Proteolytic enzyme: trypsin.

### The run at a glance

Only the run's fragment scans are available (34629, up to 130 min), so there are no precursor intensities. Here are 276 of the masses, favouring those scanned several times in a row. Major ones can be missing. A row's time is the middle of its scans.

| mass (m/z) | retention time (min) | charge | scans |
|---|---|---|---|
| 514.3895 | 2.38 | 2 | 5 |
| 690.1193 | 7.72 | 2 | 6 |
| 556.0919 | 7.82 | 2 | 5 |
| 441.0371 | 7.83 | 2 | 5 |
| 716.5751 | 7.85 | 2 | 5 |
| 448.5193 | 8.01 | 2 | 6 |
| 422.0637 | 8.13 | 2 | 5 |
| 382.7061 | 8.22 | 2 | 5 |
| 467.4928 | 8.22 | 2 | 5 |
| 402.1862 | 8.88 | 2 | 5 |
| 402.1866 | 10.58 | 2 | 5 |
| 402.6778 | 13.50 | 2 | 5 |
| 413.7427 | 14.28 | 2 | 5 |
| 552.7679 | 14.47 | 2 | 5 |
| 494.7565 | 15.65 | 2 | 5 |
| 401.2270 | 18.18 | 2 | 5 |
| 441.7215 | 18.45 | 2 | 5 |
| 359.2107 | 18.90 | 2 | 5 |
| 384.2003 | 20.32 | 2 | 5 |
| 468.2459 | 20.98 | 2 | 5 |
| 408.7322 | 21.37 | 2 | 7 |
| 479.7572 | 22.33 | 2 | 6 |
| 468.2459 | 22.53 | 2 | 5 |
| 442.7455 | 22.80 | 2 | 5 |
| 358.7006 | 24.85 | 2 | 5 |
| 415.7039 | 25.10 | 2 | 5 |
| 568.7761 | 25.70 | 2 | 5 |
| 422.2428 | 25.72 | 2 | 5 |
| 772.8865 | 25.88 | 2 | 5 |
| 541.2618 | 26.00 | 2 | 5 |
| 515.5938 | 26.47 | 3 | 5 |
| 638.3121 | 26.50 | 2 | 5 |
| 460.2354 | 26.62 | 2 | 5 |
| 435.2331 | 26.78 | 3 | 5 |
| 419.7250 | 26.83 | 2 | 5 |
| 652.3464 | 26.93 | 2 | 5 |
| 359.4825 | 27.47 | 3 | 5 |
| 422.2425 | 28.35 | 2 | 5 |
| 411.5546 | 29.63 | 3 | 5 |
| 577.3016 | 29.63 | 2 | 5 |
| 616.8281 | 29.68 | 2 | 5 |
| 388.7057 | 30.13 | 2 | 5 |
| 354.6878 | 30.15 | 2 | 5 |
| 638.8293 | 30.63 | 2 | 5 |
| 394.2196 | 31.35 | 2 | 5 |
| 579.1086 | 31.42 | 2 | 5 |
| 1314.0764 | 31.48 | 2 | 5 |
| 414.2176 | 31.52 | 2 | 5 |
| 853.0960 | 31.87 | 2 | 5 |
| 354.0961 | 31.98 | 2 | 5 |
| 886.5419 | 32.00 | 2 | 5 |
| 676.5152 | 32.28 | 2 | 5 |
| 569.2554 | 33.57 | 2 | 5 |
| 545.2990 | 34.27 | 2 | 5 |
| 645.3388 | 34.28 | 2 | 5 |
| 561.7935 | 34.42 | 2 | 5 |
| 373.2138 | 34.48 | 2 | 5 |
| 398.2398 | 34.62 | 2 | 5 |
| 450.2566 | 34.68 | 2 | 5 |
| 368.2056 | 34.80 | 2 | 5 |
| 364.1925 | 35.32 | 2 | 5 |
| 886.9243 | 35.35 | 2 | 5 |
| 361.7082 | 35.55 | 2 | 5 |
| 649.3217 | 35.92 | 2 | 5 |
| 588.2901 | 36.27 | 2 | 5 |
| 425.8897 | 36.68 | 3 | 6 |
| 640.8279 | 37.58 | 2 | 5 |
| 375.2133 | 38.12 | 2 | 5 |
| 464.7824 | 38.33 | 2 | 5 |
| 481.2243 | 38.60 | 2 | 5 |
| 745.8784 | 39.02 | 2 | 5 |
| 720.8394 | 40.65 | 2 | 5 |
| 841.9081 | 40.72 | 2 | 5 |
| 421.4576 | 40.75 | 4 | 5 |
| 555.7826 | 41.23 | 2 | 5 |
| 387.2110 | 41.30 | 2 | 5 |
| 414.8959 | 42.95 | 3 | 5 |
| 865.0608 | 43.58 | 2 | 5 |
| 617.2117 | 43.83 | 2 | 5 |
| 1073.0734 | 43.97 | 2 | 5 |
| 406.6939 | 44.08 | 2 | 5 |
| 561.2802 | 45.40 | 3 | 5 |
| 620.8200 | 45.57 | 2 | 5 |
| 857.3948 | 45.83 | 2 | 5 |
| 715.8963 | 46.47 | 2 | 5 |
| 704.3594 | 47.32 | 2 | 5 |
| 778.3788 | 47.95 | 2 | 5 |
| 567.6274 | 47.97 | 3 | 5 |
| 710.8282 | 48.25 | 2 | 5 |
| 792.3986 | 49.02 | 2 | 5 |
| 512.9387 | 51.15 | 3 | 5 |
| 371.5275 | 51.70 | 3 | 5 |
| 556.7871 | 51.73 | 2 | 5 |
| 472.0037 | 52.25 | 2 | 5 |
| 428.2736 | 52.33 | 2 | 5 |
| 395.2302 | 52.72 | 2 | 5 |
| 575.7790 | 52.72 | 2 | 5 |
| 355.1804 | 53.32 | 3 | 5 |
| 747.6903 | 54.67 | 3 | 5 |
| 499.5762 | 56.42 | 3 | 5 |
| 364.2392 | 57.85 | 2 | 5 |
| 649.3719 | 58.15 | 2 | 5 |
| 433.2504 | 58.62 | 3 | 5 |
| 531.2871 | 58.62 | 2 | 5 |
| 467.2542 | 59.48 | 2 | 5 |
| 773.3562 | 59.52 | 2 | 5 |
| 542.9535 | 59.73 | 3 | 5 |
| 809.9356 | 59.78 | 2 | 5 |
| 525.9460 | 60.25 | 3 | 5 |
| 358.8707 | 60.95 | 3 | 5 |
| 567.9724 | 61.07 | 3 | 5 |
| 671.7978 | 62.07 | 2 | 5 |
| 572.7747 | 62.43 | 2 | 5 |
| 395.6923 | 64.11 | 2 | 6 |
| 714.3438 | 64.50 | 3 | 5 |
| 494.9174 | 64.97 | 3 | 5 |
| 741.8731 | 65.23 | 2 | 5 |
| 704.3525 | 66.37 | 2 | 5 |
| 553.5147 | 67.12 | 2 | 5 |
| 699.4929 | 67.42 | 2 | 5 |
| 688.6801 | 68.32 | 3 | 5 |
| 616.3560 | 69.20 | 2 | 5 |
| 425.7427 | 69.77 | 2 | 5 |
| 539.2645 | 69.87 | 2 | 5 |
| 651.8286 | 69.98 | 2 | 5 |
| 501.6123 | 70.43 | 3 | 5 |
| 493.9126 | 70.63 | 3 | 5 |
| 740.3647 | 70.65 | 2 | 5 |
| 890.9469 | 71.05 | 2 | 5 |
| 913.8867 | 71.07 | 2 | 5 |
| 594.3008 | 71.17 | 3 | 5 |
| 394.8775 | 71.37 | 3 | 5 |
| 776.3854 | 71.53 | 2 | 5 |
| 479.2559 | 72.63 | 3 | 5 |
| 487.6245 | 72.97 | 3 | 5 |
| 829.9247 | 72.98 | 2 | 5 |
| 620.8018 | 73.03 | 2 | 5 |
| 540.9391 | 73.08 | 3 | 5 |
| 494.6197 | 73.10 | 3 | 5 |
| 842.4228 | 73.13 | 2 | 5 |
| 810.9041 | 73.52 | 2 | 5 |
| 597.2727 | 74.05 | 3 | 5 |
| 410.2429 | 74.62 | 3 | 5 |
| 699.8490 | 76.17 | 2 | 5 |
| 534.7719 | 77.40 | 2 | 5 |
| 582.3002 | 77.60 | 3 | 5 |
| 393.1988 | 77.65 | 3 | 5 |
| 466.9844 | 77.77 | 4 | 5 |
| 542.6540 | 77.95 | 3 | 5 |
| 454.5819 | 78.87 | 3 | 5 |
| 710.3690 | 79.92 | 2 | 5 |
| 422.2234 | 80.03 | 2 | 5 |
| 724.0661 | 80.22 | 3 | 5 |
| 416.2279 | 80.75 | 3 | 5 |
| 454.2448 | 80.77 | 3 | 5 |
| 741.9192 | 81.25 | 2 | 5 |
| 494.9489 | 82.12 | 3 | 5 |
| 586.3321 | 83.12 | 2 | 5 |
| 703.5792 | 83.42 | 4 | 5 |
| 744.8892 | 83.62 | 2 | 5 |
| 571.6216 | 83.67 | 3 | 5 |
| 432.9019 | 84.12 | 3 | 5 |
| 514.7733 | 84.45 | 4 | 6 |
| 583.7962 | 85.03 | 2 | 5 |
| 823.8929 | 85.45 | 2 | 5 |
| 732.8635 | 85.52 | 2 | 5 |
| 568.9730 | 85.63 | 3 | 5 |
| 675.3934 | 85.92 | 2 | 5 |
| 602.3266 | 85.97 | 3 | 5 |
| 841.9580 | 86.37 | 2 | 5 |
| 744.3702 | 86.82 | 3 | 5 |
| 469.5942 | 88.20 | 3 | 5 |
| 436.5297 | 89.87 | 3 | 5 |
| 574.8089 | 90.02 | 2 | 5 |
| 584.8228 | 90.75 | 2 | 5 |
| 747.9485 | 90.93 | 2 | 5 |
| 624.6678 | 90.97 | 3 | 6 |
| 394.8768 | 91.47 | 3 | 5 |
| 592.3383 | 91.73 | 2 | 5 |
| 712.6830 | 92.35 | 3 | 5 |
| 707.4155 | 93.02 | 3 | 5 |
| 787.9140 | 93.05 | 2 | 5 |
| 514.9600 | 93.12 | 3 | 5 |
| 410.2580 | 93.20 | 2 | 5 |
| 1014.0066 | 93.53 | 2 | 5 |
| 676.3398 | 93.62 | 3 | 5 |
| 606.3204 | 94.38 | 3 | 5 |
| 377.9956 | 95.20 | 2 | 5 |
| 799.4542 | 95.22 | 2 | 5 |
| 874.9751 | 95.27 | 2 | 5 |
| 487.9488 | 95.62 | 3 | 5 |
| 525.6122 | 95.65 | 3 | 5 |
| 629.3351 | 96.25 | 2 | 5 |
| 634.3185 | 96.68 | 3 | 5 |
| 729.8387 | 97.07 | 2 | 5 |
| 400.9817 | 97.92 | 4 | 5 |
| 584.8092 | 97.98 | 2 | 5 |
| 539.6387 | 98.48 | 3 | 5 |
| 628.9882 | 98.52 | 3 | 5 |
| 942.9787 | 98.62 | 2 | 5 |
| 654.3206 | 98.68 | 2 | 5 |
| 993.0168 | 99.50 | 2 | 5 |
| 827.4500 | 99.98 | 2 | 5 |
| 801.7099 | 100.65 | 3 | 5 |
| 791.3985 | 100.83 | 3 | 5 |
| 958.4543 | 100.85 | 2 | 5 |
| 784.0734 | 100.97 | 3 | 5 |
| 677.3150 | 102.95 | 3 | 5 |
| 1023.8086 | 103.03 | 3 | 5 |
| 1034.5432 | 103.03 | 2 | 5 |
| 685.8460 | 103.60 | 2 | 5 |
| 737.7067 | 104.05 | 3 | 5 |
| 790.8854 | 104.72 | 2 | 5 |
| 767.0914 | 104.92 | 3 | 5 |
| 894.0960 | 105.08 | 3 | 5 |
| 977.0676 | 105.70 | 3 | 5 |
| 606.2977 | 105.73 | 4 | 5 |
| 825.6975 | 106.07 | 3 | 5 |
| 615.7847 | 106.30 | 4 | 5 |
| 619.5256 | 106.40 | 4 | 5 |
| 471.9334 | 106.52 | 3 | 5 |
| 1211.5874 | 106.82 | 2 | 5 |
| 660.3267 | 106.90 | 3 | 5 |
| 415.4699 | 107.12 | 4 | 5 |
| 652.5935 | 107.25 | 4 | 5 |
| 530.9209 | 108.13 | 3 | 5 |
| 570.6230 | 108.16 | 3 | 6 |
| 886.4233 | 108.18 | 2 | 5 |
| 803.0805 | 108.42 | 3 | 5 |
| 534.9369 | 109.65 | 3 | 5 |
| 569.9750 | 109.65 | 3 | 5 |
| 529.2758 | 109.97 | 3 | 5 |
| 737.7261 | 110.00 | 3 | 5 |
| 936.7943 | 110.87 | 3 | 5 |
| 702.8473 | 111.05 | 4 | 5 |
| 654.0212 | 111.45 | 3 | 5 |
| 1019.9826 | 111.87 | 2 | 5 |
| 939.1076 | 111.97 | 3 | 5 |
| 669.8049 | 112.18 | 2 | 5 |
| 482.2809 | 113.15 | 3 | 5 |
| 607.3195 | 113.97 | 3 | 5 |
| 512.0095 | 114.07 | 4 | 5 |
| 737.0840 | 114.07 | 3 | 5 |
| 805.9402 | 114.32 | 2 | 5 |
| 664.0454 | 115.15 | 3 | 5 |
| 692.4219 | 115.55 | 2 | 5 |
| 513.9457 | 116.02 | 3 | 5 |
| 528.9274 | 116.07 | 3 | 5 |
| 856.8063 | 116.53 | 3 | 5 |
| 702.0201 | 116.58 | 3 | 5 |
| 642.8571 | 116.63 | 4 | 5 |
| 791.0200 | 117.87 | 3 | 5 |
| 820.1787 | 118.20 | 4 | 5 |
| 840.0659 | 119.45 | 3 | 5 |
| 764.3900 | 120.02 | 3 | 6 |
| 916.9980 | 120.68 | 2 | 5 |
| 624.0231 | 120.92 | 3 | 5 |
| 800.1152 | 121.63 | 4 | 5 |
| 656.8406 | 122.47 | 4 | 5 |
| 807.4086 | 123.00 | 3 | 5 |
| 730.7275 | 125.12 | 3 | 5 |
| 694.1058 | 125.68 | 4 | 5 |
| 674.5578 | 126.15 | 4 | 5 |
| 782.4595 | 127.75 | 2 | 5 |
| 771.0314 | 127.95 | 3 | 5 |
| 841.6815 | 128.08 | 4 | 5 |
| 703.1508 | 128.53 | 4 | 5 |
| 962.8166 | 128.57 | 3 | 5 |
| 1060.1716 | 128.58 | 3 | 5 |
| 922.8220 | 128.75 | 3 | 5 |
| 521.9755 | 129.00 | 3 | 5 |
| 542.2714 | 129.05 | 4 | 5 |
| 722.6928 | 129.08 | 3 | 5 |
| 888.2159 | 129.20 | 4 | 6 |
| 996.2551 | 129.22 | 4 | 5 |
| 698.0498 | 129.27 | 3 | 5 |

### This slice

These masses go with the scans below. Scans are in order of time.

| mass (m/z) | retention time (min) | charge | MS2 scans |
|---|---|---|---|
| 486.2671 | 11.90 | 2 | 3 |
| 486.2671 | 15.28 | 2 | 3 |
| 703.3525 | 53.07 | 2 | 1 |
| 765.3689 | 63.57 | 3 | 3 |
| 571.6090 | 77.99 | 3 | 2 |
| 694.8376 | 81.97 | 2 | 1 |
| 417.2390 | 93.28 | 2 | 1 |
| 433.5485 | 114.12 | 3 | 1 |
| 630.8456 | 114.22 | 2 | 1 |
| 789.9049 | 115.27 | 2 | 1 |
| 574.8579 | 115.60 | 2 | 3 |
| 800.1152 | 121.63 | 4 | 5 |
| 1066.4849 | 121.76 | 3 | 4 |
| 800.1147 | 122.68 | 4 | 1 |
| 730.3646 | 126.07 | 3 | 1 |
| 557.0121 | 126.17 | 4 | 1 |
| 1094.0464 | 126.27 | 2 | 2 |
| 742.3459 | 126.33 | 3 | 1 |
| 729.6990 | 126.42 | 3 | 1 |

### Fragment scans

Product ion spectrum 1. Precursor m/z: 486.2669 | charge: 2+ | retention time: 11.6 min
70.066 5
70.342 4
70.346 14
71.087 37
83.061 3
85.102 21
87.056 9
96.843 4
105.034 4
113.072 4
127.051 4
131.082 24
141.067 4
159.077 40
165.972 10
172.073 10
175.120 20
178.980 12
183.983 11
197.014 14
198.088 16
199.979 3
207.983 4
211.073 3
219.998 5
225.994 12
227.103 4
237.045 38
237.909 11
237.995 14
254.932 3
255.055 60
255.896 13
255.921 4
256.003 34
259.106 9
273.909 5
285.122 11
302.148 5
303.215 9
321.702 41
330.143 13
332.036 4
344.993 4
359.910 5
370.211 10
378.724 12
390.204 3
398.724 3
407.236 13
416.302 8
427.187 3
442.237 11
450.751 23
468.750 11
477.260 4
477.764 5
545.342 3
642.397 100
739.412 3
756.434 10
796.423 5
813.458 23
Suggested sequence: ASGNPEIKR
Probability: 99%
Interpreted peaks: 70.066: imm. P; 87.056: imm. N; 131.082: a2; 141.067: b2-H2O; 159.077: b2; 172.073: int(GN); 175.120: y1; 198.088: b3-H2O; 227.103: int(PE); 259.106: int(SGN); 302.148: a4; 303.215: y2; 321.702: y5++; 330.143: b4; 370.211: y6-NH3++; 378.724: y6++; 390.204: b8-H2O++; 398.724: y7-NH3++; 407.236: y7++; 416.302: y3; 442.237: y8-NH3++; 450.751: y8++; 477.260: prec-H2O++; 477.764: prec-H2O++ iso1; 545.342: y4; 642.397: y5; 739.412: y6-NH3; 756.434: y6; 813.458: y7

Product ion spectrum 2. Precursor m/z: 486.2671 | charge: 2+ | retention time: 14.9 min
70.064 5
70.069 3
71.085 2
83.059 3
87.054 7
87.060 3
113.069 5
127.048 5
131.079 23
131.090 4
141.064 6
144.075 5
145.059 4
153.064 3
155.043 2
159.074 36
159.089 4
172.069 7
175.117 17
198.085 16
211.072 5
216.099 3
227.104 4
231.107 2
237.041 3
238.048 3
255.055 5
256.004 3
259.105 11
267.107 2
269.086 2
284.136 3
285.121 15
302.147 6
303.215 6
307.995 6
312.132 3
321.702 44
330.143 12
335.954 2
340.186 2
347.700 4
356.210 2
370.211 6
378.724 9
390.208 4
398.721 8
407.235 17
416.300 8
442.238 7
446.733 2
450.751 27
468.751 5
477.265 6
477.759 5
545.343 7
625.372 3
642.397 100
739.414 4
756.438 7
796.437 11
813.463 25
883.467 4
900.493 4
Same precursor as scan 1, but 3 min later. Recurring here: that scan's y4, y5, y5++, y6, y6++, y7, y7++ and y8++.
Suggested sequence: ASGNPEIKR
Probability: 99%
Interpreted peaks: 70.064: imm. P; 216.099: b3; 227.104: int(PE); 259.105: int(SGN); 302.147: a4; 303.215: y2; 312.132: b4-H2O; 321.702: y5++; 330.143: b4; 340.186: int(PEI); 370.211: y6-NH3++; 378.724: y6++; 390.208: b8-H2O++; 398.721: y7-NH3++; 407.235: y7++; 416.300: y3; 442.238: y8-NH3++; 450.751: y8++; 477.265: prec-H2O++; 477.759: prec-NH3++; 545.343: y4; 625.372: y5-NH3; 642.397: y5; 739.414: y6-NH3; 756.438: y6; 796.437: y7-NH3; 813.463: y7; 883.467: y8-NH3; 900.493: y8

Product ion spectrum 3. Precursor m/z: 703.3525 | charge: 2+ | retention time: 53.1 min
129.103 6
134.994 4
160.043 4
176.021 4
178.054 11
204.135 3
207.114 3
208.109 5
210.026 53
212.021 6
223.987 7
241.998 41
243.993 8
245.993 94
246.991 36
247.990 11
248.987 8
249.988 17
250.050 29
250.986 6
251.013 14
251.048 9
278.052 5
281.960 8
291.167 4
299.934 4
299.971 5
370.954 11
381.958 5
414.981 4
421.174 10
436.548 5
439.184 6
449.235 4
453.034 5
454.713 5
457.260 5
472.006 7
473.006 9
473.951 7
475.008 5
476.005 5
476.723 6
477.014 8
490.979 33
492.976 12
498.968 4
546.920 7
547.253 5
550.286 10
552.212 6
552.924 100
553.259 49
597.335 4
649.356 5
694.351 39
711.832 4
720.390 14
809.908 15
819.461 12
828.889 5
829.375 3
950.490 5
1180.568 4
Suggested sequence: QPETMVAVTGTSGK
Probability: 90%
Interpreted peaks: 129.103: y1-H2O; 204.135: y2; 208.109: b2-H2O; 291.167: y3; 439.184: b4-NH3; 449.235: y5; 550.286: y6; 649.356: y7; 694.351: prec-H2O++; 720.390: y8; 819.461: y9; 950.490: y10

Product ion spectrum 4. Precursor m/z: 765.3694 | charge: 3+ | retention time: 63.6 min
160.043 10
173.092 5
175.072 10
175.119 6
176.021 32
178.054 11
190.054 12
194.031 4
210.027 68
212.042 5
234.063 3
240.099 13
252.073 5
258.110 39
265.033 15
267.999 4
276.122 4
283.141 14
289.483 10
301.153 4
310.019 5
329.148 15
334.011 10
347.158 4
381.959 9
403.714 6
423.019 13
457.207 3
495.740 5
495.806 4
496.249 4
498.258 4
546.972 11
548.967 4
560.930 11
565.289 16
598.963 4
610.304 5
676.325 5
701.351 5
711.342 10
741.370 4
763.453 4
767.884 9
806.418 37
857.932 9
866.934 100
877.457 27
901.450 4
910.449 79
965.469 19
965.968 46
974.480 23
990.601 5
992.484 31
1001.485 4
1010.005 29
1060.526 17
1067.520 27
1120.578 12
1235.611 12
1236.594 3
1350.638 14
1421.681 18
Suggested sequence: SSTAQSPTLADDKDAPVNSYAR
Probability: 99%
Interpreted peaks: 173.092: int(TA); 175.072: b2; 175.119: y1; 258.110: b3-H2O; 276.122: b3; 283.141: int(TAQ-H2O); 301.153: int(TAQ); 329.148: b4-H2O; 347.158: b4; 403.714: y7++; 457.207: b5-H2O; 496.249: y4; 498.258: int(PTLAD); 610.304: y5; 711.342: y13++; 767.884: y14++; 806.418: y7; 857.932: y16-H2O++; 866.934: y16++; 877.457: y8; 901.450: y17-H2O++; 910.449: y17++; 965.469: y18-H2O++; 965.968: y18-NH3++; 974.480: y18++; 992.484: y9; 1001.485: y19-NH3++; 1010.005: y19++; 1060.526: y20++; 1120.578: y10; 1235.611: y11; 1350.638: y12; 1421.681: y13

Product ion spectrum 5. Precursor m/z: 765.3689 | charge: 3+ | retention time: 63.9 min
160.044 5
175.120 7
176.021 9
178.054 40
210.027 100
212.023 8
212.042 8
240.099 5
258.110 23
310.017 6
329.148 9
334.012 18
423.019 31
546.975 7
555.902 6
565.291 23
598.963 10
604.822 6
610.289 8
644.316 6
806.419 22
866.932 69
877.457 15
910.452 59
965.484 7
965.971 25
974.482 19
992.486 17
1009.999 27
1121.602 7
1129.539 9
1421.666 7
Same precursor as scan 4 and at about the same time. Shared peaks include that scan's y7, y8, y9, y13, y16++, y17++, y18++ and y19++.
Suggested sequence: SSTAQSPTLADDKDAPVNSYAR
Probability: 90%
Interpreted peaks: 175.120: y1; 258.110: b3-H2O; 329.148: b4-H2O; 806.419: y7; 866.932: y16++; 877.457: y8; 910.452: y17++; 965.484: y18-H2O++; 965.971: y18-NH3++; 974.482: y18++; 992.486: y9; 1009.999: y19++; 1421.666: y13

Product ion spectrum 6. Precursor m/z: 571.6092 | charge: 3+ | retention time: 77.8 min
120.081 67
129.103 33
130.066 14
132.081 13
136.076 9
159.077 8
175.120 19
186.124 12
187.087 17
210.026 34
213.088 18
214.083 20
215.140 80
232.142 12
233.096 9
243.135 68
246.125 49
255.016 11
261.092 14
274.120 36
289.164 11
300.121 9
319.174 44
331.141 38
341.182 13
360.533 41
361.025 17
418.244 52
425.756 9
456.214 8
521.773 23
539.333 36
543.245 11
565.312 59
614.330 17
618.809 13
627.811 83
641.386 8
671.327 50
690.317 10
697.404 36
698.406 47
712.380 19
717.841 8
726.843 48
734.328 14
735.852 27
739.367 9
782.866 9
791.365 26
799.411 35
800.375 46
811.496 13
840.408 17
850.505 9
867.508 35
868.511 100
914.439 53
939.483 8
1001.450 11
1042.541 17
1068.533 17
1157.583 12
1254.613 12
Suggested sequence: IEESPDKDSFFVSGR
Probability: 99%
Interpreted peaks: 120.081: imm. F; 175.120: y1; 213.088: int(PD); 215.140: a2; 232.142: y2; 243.135: b2; 300.121: int(SPD); 319.174: y3; 341.182: int(PDK); 418.244: y4; 456.214: int(PDKD); 521.773: y9++; 543.245: int(PDKDS); 565.312: y5; 618.809: y11-H2O++; 627.811: y11++; 671.327: y12++; 690.317: int(PDKDSF); 712.380: y6; 726.843: y13-H2O++; 735.852: y13++; 791.365: y14-H2O++; 799.411: y7; 800.375: y14++; 914.439: y8; 1001.450: b9; 1042.541: y9; 1254.613: y11
Probably mixed in: SWGLGTPVAPR (2+), giving 274.120: b2; 331.141: b3; 539.333: y5; 697.404: y7; 867.508: y9

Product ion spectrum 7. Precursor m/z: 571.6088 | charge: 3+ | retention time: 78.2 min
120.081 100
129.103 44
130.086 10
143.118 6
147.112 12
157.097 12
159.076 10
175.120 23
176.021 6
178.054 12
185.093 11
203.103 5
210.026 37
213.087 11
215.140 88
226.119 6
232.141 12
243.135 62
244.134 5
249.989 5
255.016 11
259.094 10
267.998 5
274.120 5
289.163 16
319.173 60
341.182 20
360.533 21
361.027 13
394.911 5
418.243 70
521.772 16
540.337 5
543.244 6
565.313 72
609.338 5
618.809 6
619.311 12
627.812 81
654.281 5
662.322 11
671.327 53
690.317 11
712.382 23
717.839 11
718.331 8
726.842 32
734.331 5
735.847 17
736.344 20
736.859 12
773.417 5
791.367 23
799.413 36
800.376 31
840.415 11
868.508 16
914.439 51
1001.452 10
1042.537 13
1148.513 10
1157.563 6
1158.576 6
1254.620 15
Same precursor as scan 6 and at about the same time. Shared peaks include scan 6's y8, y9, y9++, y11, y11++, y12++, y13++ and y14++.
Suggested sequence: IEESPDKDSFFVSGR
Probability: 99%
Interpreted peaks: 120.081: imm. F; 157.097: int(SP-CO); 175.120: y1; 185.093: int(SP); 213.087: int(PD); 215.140: a2; 232.141: y2; 243.135: b2; 259.094: int(EE); 319.173: y3; 341.182: int(PDK); 418.243: y4; 521.772: y9++; 543.244: int(PDKDS); 565.313: y5; 618.809: y11-H2O++; 627.812: y11++; 662.322: y12-H2O++; 671.327: y12++; 690.317: int(PDKDSF); 712.382: y6; 726.842: y13-H2O++; 735.847: y13++; 736.344: y13++ iso1; 791.367: y14-H2O++; 799.413: y7; 800.376: y14++; 914.439: y8; 1001.452: b9; 1042.537: y9; 1148.513: b10; 1157.563: y10; 1158.576: y10 iso1; 1254.620: y11

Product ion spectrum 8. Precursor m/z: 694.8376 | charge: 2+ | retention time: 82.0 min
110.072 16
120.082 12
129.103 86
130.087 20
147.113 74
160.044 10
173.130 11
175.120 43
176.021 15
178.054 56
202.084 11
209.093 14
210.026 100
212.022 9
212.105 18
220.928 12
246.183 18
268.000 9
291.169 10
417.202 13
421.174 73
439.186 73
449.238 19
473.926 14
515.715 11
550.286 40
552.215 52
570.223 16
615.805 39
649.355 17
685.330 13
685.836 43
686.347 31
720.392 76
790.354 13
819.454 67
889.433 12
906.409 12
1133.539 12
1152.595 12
Against scan 3, the neutral mass is about 17.03 Da lighter. The peaks in common include scan 3's y3, y5, y6, y7, y8 and y9.
Suggested sequence: (pyro)-QPETMVAVTGTSGK
Probability: 99%
Interpreted peaks: 129.103: y1-H2O; 130.087: y1-NH3; 147.113: y1; 209.093: b2; 291.169: y3; 421.174: b4-H2O; 439.186: b4; 449.238: y5; 550.286: y6; 552.215: b5-H2O; 570.223: b5; 649.355: y7; 685.836: prec-H2O++; 720.392: y8; 819.454: y9

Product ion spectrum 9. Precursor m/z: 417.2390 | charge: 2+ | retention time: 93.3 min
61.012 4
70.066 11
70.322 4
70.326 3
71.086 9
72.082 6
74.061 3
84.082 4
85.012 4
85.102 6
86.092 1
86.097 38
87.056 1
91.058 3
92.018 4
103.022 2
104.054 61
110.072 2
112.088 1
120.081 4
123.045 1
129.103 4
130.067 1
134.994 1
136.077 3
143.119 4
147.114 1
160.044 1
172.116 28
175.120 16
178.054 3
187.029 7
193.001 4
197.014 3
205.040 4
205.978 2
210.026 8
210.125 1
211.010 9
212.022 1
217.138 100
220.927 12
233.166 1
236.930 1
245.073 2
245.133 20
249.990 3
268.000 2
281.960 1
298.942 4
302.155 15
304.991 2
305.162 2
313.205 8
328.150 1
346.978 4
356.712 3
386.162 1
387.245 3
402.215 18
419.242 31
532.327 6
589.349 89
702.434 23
Suggested sequence: MLGLPFR
Probability: 99%
Interpreted peaks: 70.066: imm. P; 86.097: imm. L/I; 104.054: imm. M; 112.088: imm. R-NH3; 120.081: imm. F; 175.120: y1; 217.138: a2; 245.133: b2; 302.155: b3; 305.162: y2-NH3; 402.215: y3-NH3; 419.242: y3; 532.327: y4; 589.349: y5; 702.434: y6

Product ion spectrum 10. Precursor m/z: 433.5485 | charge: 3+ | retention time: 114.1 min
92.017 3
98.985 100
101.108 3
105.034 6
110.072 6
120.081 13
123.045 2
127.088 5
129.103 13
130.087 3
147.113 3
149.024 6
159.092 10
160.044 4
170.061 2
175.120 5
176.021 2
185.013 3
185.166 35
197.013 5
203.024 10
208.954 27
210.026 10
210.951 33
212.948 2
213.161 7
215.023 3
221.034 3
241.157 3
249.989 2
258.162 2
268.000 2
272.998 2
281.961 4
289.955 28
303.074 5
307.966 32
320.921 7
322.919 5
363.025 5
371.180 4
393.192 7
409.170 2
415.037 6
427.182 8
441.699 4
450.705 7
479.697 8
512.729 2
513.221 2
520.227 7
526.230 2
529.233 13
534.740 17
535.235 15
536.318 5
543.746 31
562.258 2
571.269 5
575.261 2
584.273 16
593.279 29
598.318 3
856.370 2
Suggested sequence: LVWDTILSEGK and a calcium ion in place of two protons (+37.947 Da), position not fixed by the fragments
Probability: 90%
Interpreted peaks: 101.108: imm. K; 129.103: y1-H2O; 130.087: y1-NH3; 147.113: y1; 159.092: imm. W; 185.166: a2; 213.161: b2; 393.192: y7++; 441.699: y8-H2O++; 450.705: y8++; 534.740: y9-H2O++; 535.235: y9-NH3++; 543.746: y9++; 584.273: y10-H2O++; 593.279: y10++

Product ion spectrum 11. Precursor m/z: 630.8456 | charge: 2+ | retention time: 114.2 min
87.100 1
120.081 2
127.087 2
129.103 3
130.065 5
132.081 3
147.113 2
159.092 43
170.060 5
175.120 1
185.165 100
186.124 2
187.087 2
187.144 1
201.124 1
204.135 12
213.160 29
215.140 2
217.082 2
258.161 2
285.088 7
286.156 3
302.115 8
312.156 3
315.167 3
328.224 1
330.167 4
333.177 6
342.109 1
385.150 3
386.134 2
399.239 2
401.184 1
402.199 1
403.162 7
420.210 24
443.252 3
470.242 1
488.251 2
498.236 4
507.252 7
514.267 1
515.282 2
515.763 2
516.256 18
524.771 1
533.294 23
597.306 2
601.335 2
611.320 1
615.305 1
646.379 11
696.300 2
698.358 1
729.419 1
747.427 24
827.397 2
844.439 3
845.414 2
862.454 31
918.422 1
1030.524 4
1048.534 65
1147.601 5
Against scan 10, this peptide measures about 37.95 Da lighter. Recurring here: scan 10's b2 and y1. Shifted by that mass, divided by the ion's charge: that scan's y9++ to 524.771.
Suggested sequence: LVWDTILSEGK
Probability: 99%
Interpreted peaks: 129.103: y1-H2O; 147.113: y1; 159.092: imm. W; 185.165: a2; 186.124: y2-H2O; 187.144: int(TI-CO); 201.124: int(LS); 204.135: y2; 213.160: b2; 215.140: int(TI); 217.082: int(DT); 258.161: int(VW-CO); 286.156: int(VW); 302.115: int(WD); 312.156: int(DTI-H2O); 315.167: y3-H2O; 328.224: int(TIL); 330.167: int(DTI); 333.177: y3; 385.150: int(WDT-H2O); 399.239: b3; 401.184: int(VWD); 402.199: y4-H2O; 403.162: int(WDT); 420.210: y4; 443.252: int(DTIL); 514.267: b4; 515.282: y5-H2O; 515.763: y9-H2O++; 524.771: y9++; 533.294: y5; 597.306: b5-H2O; 646.379: y6; 729.419: y7-H2O; 747.427: y7; 844.439: y8-H2O; 862.454: y8; 1030.524: y9-H2O; 1048.534: y9; 1147.601: y10

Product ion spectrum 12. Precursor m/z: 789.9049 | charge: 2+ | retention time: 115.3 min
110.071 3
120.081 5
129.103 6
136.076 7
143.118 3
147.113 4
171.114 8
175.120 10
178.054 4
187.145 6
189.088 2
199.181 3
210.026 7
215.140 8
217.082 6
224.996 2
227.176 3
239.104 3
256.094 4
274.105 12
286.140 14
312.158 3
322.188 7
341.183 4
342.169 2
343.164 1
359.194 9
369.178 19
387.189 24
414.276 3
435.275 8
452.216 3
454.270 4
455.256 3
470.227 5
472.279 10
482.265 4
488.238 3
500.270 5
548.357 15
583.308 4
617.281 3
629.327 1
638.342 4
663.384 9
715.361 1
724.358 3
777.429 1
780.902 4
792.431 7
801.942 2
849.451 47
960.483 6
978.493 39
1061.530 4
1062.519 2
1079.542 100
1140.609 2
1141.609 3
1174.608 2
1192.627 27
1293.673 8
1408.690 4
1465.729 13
Suggested sequence: IGDTLTEGEDILFR
Probability: 99%
Interpreted peaks: 120.081: imm. F; 143.118: a2; 171.114: b2; 175.120: y1; 187.145: int(TL-CO); 189.088: int(DT-CO); 199.181: int(IL-CO); 215.140: int(TL); 217.082: int(DT); 227.176: int(IL); 256.094: int(GDT-H2O); 274.105: int(GDT); 286.140: b3; 322.188: y2; 359.194: a4; 369.178: b4-H2O; 387.189: b4; 435.275: y3; 472.279: a5; 482.265: b5-H2O; 500.270: b5; 548.357: y4; 583.308: b6-H2O; 638.342: y11-H2O++; 663.384: y5; 724.358: y13-H2O++; 780.902: prec-H2O++; 792.431: y6; 849.451: y7; 960.483: y8-H2O; 978.493: y8; 1061.530: y9-H2O; 1062.519: y9-NH3; 1079.542: y9; 1174.608: y10-H2O; 1192.627: y10; 1293.673: y11; 1408.690: y12; 1465.729: y13

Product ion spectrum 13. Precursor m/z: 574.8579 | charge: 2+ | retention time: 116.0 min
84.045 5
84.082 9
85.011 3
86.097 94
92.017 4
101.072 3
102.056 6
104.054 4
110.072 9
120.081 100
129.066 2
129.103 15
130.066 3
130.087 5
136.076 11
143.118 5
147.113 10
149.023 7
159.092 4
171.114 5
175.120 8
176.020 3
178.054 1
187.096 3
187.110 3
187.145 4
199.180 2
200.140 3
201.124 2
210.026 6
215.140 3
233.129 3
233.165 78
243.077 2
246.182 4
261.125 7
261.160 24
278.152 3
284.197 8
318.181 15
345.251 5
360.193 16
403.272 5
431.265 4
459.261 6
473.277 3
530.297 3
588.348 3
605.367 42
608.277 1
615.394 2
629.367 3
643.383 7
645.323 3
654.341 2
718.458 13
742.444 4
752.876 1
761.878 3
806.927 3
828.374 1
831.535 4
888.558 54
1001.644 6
Suggested sequence: FLGLLPYVVK
Probability: 99%
Interpreted peaks: 84.082: imm. K-NH3; 86.097: imm. L/I; 120.081: imm. F; 129.103: y1-H2O; 130.087: y1-NH3; 136.076: imm. Y; 143.118: int(LG-CO); 147.113: y1; 171.114: int(LG); 233.129: int(PY-CO); 233.165: a2; 246.182: y2; 261.125: int(PY); 261.160: b2; 284.197: int(LGL); 318.181: b3; 345.251: y3; 360.193: int(PYV); 403.272: a4; 431.265: b4; 459.261: int(PYVV); 473.277: int(LPYV); 605.367: y5; 718.458: y6; 831.535: y7; 888.558: y8; 1001.644: y9

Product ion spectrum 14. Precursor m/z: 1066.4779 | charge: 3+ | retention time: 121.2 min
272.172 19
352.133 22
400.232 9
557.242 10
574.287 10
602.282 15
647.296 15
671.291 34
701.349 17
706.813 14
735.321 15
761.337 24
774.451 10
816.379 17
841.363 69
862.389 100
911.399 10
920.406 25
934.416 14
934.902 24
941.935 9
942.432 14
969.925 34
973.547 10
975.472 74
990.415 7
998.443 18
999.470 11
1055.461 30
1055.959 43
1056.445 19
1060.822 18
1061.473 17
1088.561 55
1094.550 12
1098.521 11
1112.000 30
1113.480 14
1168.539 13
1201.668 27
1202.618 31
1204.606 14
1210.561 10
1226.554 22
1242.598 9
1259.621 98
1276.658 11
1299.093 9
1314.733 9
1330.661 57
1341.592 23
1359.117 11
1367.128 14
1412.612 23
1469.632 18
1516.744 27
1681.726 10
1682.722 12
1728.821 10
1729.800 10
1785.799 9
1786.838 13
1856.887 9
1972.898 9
Suggested sequence: MGYLHVDC(cam)HLDAGPDWAGNLITNC(cam)SGAPR
Probability: 90%
Interpreted peaks: 272.172: y2; 352.133: b3; 400.232: y4; 557.242: b9++; 574.287: a5; 602.282: b5; 647.296: y6; 671.291: b11++; 701.349: b6; 706.813: b12++; 735.321: b13++; 761.337: y7; 816.379: b7; 841.363: b15++; 862.389: y8; 934.416: b16++; 969.925: b17++; 975.472: y9; 998.443: b18++; 1055.461: b19++; 1055.959: b19++ iso1; 1060.822: prec-NH3+++; 1088.561: y10; 1112.000: b20++; 1113.480: b9; 1168.539: b21++; 1202.618: y11; 1210.561: b22-NH3++; 1226.554: b10; 1242.598: y12-NH3; 1259.621: y12; 1330.661: y13; 1341.592: b11; 1367.128: y25++; 1412.612: b12; 1469.632: b13; 1516.744: y14; 1681.726: b15; 1682.722: b15 iso1; 1728.821: y16; 1856.887: y18

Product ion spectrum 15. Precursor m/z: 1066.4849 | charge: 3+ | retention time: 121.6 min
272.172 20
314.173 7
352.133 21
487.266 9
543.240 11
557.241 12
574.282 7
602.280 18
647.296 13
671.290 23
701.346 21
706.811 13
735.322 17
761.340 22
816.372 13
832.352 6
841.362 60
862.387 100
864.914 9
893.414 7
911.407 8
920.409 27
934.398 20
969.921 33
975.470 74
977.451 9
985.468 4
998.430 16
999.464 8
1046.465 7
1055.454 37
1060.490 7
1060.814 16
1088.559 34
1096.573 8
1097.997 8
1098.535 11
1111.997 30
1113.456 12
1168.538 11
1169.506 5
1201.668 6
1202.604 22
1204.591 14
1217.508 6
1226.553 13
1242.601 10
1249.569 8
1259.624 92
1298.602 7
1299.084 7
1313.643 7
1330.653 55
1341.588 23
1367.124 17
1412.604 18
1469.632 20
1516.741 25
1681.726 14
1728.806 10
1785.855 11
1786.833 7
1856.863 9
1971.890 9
The same precursor as scan 14 and at about the same time. Shared peaks include scan 14's y10, y11, y12, y13, y14, y16, y18 and y25++.
Suggested sequence: MGYLHVDC(cam)HLDAGPDWAGNLITNC(cam)SGAPR
Probability: 99%
Interpreted peaks: 272.172: y2; 352.133: b3; 487.266: y5; 557.241: b9++; 574.282: a5; 602.280: b5; 647.296: y6; 671.290: b11++; 701.346: b6; 706.811: b12++; 735.322: b13++; 761.340: y7; 816.372: b7; 832.352: b15-H2O++; 841.362: b15++; 862.387: y8; 864.914: y16++; 893.414: y17++; 934.398: b16++; 969.921: b17++; 975.470: y9; 977.451: y19-H2O++; 998.430: b18++; 1055.454: b19++; 1060.490: prec-H2O+++; 1060.814: prec-NH3+++; 1088.559: y10; 1111.997: b20++; 1113.456: b9; 1168.538: b21++; 1202.604: y11; 1226.553: b10; 1242.601: y12-NH3; 1259.624: y12; 1298.602: y24++; 1313.643: y13-NH3; 1330.653: y13; 1341.588: b11; 1367.124: y25++; 1412.604: b12; 1469.632: b13; 1516.741: y14; 1681.726: b15; 1728.806: y16; 1785.855: y17; 1856.863: y18; 1971.890: y19

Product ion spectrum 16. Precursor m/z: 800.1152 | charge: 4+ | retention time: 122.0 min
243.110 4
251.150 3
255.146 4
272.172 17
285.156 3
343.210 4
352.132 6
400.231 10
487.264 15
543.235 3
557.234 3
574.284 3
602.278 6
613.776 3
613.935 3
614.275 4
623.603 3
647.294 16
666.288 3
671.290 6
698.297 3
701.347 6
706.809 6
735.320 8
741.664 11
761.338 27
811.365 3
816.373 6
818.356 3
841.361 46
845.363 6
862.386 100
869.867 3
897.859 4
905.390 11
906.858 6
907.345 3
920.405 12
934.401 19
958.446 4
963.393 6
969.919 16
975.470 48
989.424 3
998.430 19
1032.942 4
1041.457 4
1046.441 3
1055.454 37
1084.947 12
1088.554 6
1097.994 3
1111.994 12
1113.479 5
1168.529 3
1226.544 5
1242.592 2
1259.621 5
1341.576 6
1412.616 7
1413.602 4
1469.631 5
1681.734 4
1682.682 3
The same neutral mass as scan 15, in a different charge state and at about the same time. Shared peaks include that scan's y2, y5, y6, y7, y8, y9, y10 and y12.
Suggested sequence: MGYLHVDC(cam)HLDAGPDWAGNLITNC(cam)SGAPR
Probability: 99%
Interpreted peaks: 243.110: int(AGN); 251.150: int(LH); 255.146: y2-NH3; 272.172: y2; 285.156: int(GNL); 343.210: y3; 352.132: b3; 400.231: y4; 487.264: y5; 557.234: b9++; 574.284: a5; 602.278: b5; 613.776: b10++; 614.275: b10++ iso1; 647.294: y6; 671.290: b11++; 701.347: b6; 706.809: b12++; 735.320: b13++; 741.664: b20+++; 761.338: y7; 816.373: b7; 841.361: b15++; 845.363: y8-NH3; 862.386: y8; 934.401: b16++; 958.446: y9-NH3; 969.919: b17++; 975.470: y9; 989.424: b18-H2O++; 998.430: b18++; 1046.441: b19-H2O++; 1055.454: b19++; 1088.554: y10; 1111.994: b20++; 1168.529: b21++; 1226.544: b10; 1242.592: y12-NH3; 1259.621: y12; 1341.576: b11; 1412.616: b12; 1469.631: b13

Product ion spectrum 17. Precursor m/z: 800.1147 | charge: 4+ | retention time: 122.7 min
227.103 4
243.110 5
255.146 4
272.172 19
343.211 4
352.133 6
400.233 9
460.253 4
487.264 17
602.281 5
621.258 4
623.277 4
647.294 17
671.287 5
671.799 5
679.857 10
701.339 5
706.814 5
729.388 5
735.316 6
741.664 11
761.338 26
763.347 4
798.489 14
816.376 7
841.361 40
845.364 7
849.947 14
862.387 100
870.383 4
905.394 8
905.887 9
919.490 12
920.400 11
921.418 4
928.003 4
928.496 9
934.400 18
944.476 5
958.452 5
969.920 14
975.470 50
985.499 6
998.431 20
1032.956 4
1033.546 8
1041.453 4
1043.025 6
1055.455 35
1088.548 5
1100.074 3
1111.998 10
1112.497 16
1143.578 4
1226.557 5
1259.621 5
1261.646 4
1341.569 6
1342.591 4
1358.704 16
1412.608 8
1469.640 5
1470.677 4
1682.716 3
Same precursor as scan 16. Shared peaks include that scan's y4, y5, y6, y7, y8, y9, y10 and y12.
Suggested sequence: MGYLHVDC(cam)HLDAGPDWAGNLITNC(cam)SGAPR
Probability: 99%
Interpreted peaks: 243.110: int(AGN); 255.146: y2-NH3; 272.172: y2; 343.211: y3; 352.133: b3; 400.233: y4; 487.264: y5; 602.281: b5; 623.277: b16+++; 647.294: y6; 671.287: b11++; 701.339: b6; 706.814: b12++; 735.316: b13++; 741.664: b20+++; 761.338: y7; 816.376: b7; 841.361: b15++; 845.364: y8-NH3; 862.387: y8; 934.400: b16++; 958.452: y9-NH3; 969.920: b17++; 975.470: y9; 998.431: b18++; 1055.455: b19++; 1088.548: y10; 1111.998: b20++; 1112.497: b20++ iso1; 1226.557: b10; 1259.621: y12; 1341.569: b11; 1412.608: b12; 1469.640: b13

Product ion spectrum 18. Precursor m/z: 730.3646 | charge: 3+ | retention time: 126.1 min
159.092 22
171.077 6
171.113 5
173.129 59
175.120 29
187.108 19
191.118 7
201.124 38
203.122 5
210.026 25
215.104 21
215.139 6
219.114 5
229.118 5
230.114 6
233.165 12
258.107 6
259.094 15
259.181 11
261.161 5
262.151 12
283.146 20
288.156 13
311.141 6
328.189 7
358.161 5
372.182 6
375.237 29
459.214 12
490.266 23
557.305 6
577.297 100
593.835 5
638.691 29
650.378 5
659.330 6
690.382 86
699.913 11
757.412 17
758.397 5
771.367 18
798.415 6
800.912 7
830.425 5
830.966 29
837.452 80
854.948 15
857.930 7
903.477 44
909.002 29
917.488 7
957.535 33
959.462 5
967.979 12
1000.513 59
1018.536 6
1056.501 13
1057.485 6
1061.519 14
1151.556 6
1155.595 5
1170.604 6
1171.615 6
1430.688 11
Suggested sequence: TVSIEEVGDSGLYFLSDLSR at M+2
Probability: 99%
Interpreted peaks: 171.113: int(GL); 173.129: a2; 175.120: y1; 187.108: int(VS); 201.124: b2; 229.118: int(EV); 233.165: int(FL-CO); 259.094: int(EE); 261.161: int(FL); 262.151: y2; 283.146: int(YF-CO); 288.156: b3; 311.141: int(YF); 358.161: int(EEV); 375.237: y3; 459.214: int(SIEE); 490.266: y4; 557.305: y9++; 577.297: y5; 659.330: b6; 690.382: y6; 758.397: b7; 837.452: y7; 1000.513: y8; 1056.501: b11-H2O

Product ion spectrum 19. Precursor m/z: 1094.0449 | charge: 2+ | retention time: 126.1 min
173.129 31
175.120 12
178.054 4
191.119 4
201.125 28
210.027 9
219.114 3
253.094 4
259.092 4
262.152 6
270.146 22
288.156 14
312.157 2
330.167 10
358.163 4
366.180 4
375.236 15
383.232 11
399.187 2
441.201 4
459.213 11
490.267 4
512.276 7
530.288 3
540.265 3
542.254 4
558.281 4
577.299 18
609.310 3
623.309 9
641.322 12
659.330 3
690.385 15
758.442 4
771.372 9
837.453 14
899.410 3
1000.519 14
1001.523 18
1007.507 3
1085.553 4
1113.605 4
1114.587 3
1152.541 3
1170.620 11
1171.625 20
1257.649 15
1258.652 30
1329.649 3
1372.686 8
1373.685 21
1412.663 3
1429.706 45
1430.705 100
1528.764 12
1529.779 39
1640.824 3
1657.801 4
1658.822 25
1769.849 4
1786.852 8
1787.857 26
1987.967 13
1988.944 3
Suggested sequence: TVSIEEVGDSGLYFLSDLSR
Probability: 99%
Interpreted peaks: 173.129: a2; 175.120: y1; 201.125: b2; 259.092: int(EE); 262.152: y2; 270.146: b3-H2O; 288.156: b3; 312.157: int(SIE-H2O); 330.167: int(SIE); 358.163: int(EEV); 375.236: y3; 383.232: b4-H2O; 459.213: int(SIEE); 490.267: y4; 512.276: b5-H2O; 530.288: b5; 577.299: y5; 641.322: b6-H2O; 659.330: b6; 690.385: y6; 837.453: y7; 1000.519: y8; 1085.553: prec-NH3++; 1113.605: y9; 1170.620: y10; 1257.649: y11; 1372.686: y12; 1412.663: y13-NH3; 1429.706: y13; 1528.764: y14; 1657.801: y15; 1769.849: y16-NH3; 1786.852: y16

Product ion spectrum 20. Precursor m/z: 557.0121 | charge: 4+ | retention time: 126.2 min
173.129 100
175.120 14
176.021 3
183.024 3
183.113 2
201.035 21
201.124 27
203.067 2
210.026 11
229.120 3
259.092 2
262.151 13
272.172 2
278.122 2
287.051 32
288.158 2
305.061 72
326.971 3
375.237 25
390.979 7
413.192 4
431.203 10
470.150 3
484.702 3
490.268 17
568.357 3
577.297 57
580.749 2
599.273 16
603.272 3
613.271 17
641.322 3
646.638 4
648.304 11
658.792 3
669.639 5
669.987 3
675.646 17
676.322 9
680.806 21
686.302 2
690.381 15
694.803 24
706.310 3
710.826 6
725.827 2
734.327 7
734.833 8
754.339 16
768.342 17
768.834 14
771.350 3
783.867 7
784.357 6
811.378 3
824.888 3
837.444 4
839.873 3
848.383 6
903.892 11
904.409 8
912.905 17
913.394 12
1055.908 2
Compared with scan 19, the neutral mass is about 37.94 Da heavier. Recurring here: that scan's b3, y1, y2, y3, y4, y5, y6 and y7.
Suggested sequence: TVSIEEVGDSGLYFLSDLSR + a calcium ion in place of two protons (+37.947 Da) (site open)
Probability: 90%
Interpreted peaks: 173.129: a2; 175.120: y1; 183.113: b2-H2O; 201.124: b2; 203.067: int(SD); 229.120: int(EV); 259.092: int(EE); 262.151: y2; 288.158: b3; 375.237: y3; 490.268: y4; 577.297: y5; 641.322: b6-H2O; 690.381: y6; 734.327: y13++; 734.833: y13++ iso1; 783.867: y14++; 837.444: y7; 839.873: y15-NH3++; 848.383: y15++; 903.892: y16-H2O++; 912.905: y16++

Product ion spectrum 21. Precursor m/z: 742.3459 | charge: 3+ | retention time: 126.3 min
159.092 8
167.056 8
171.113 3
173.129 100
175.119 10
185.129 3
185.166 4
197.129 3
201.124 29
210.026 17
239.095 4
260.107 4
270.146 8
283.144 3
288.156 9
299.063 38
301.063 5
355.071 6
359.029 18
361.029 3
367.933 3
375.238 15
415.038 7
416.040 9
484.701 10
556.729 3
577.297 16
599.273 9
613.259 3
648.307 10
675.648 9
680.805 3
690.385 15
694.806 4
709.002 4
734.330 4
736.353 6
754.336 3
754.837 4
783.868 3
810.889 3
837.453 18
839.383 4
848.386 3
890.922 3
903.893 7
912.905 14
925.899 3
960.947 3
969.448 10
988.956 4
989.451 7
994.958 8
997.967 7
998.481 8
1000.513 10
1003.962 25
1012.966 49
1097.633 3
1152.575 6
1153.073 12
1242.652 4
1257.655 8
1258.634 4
The same neutral mass as scan 20, at another charge and at about the same time. Shared peaks include scan 20's y3, y5, y6, y7, y13++, y14++, y15++ and y16++.
Suggested sequence: TVSIEEVGDSGLYFLSDLSR with a calcium ion in place of two protons (+37.947 Da) (unlocalised)
Probability: 90%
Interpreted peaks: 171.113: int(GL); 173.129: a2; 175.119: y1; 201.124: b2; 270.146: b3-H2O; 288.156: b3; 375.238: y3; 577.297: y5; 675.648: y18+++; 690.385: y6; 734.330: y13++; 736.353: prec-H2O+++; 783.868: y14++; 837.453: y7; 839.383: y15-H2O++; 848.386: y15++; 903.893: y16-H2O++; 912.905: y16++; 960.947: y17-NH3++; 969.448: y17++; 1000.513: y8; 1003.962: y18-H2O++; 1012.966: y18++; 1257.655: y11

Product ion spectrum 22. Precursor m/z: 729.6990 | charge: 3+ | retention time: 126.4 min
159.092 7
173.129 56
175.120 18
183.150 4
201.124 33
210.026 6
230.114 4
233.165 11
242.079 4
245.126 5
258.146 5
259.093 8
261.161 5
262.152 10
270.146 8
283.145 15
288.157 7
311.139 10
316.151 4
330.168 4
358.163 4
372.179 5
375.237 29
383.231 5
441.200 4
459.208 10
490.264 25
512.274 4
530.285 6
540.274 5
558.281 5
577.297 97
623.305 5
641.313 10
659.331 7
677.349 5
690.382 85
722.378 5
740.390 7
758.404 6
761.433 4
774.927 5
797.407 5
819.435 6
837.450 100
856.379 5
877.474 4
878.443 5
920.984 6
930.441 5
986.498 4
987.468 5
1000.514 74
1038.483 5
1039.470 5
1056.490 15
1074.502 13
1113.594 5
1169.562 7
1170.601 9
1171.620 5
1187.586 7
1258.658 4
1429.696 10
The same neutral mass as scan 19, in a different charge state and at about the same time. Recurring here: that scan's y3, y4, y5, y6, y7, y8, y9 and y13.
Suggested sequence: TVSIEEVGDSGLYFLSDLSR
Probability: 99%
Interpreted peaks: 173.129: a2; 175.120: y1; 201.124: b2; 233.165: int(FL-CO); 245.126: y2-NH3; 258.146: int(SGL); 259.093: int(EE); 261.161: int(FL); 262.152: y2; 270.146: b3-H2O; 283.145: int(YF-CO); 288.157: b3; 311.139: int(YF); 316.151: int(LSD); 330.168: int(SIE); 358.163: int(EEV); 372.179: int(IEE); 375.237: y3; 383.231: b4-H2O; 459.208: int(SIEE); 490.264: y4; 512.274: b5-H2O; 530.285: b5; 577.297: y5; 641.313: b6-H2O; 659.331: b6; 690.382: y6; 740.390: b7-H2O; 758.404: b7; 797.407: b8-H2O; 819.435: y7-H2O; 837.450: y7; 930.441: b9; 1000.514: y8; 1056.490: b11-H2O; 1074.502: b11; 1113.594: y9; 1187.586: b12; 1429.696: y13

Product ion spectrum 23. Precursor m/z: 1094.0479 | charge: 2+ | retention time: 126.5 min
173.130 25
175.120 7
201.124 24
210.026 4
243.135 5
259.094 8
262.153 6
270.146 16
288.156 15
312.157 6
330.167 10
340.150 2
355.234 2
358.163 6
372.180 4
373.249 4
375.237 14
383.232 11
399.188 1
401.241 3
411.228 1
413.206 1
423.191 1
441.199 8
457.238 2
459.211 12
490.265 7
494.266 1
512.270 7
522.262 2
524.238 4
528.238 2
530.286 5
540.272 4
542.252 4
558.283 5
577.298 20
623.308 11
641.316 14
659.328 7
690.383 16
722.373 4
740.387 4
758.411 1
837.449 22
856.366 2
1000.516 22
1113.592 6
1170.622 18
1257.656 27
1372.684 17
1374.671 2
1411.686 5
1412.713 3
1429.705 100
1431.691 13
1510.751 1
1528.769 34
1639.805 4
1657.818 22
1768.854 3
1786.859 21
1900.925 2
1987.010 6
The same precursor as scan 19 and at about the same time. Recurring here: scan 19's y9, y10, y11, y12, y13, y14, y15 and y16.
Suggested sequence: TVSIEEVGDSGLYFLSDLSR
Probability: 99%
Interpreted peaks: 173.130: a2; 175.120: y1; 201.124: b2; 243.135: int(IE); 259.094: int(EE); 262.153: y2; 270.146: b3-H2O; 288.156: b3; 312.157: int(SIE-H2O); 330.167: int(SIE); 340.150: int(EEV-H2O); 358.163: int(EEV); 372.180: int(IEE); 373.249: a4; 375.237: y3; 383.232: b4-H2O; 401.241: b4; 459.211: int(SIEE); 490.265: y4; 512.270: b5-H2O; 530.286: b5; 577.298: y5; 641.316: b6-H2O; 659.328: b6; 690.383: y6; 740.387: b7-H2O; 837.449: y7; 1000.516: y8; 1113.592: y9; 1170.622: y10; 1257.656: y11; 1372.684: y12; 1411.686: y13-H2O; 1429.705: y13; 1510.751: y14-H2O; 1528.769: y14; 1639.805: y15-H2O; 1657.818: y15; 1768.854: y16-H2O; 1786.859: y16

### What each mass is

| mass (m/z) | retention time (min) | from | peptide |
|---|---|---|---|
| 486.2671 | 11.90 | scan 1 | ASGNPEIKR |
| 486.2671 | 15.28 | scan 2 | ASGNPEIKR |
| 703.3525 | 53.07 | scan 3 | QPETMVAVTGTSGK |
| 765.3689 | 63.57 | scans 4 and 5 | SSTAQSPTLADDKDAPVNSYAR |
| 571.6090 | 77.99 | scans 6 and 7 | IEESPDKDSFFVSGR |
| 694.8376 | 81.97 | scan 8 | (pyro)-QPETMVAVTGTSGK |
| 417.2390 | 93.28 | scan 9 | MLGLPFR |
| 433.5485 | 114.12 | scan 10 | LVWDTILSEGK with a calcium ion in place of two protons (+37.947 Da) (unlocalised) |
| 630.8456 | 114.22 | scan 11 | LVWDTILSEGK |
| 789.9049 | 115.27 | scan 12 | IGDTLTEGEDILFR |
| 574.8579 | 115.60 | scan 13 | FLGLLPYVVK |
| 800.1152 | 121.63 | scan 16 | MGYLHVDC(cam)HLDAGPDWAGNLITNC(cam)SGAPR |
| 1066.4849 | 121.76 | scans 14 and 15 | MGYLHVDC(cam)HLDAGPDWAGNLITNC(cam)SGAPR |
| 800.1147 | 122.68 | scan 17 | MGYLHVDC(cam)HLDAGPDWAGNLITNC(cam)SGAPR |
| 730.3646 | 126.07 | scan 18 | TVSIEEVGDSGLYFLSDLSR at M+2 |
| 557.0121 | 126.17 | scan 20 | TVSIEEVGDSGLYFLSDLSR + a calcium ion in place of two protons (+37.947 Da) (site open) |
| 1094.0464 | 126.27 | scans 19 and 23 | TVSIEEVGDSGLYFLSDLSR |
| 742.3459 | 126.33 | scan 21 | TVSIEEVGDSGLYFLSDLSR with a calcium ion in place of two protons (+37.947 Da) (unlocalised) |
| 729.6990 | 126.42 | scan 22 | TVSIEEVGDSGLYFLSDLSR |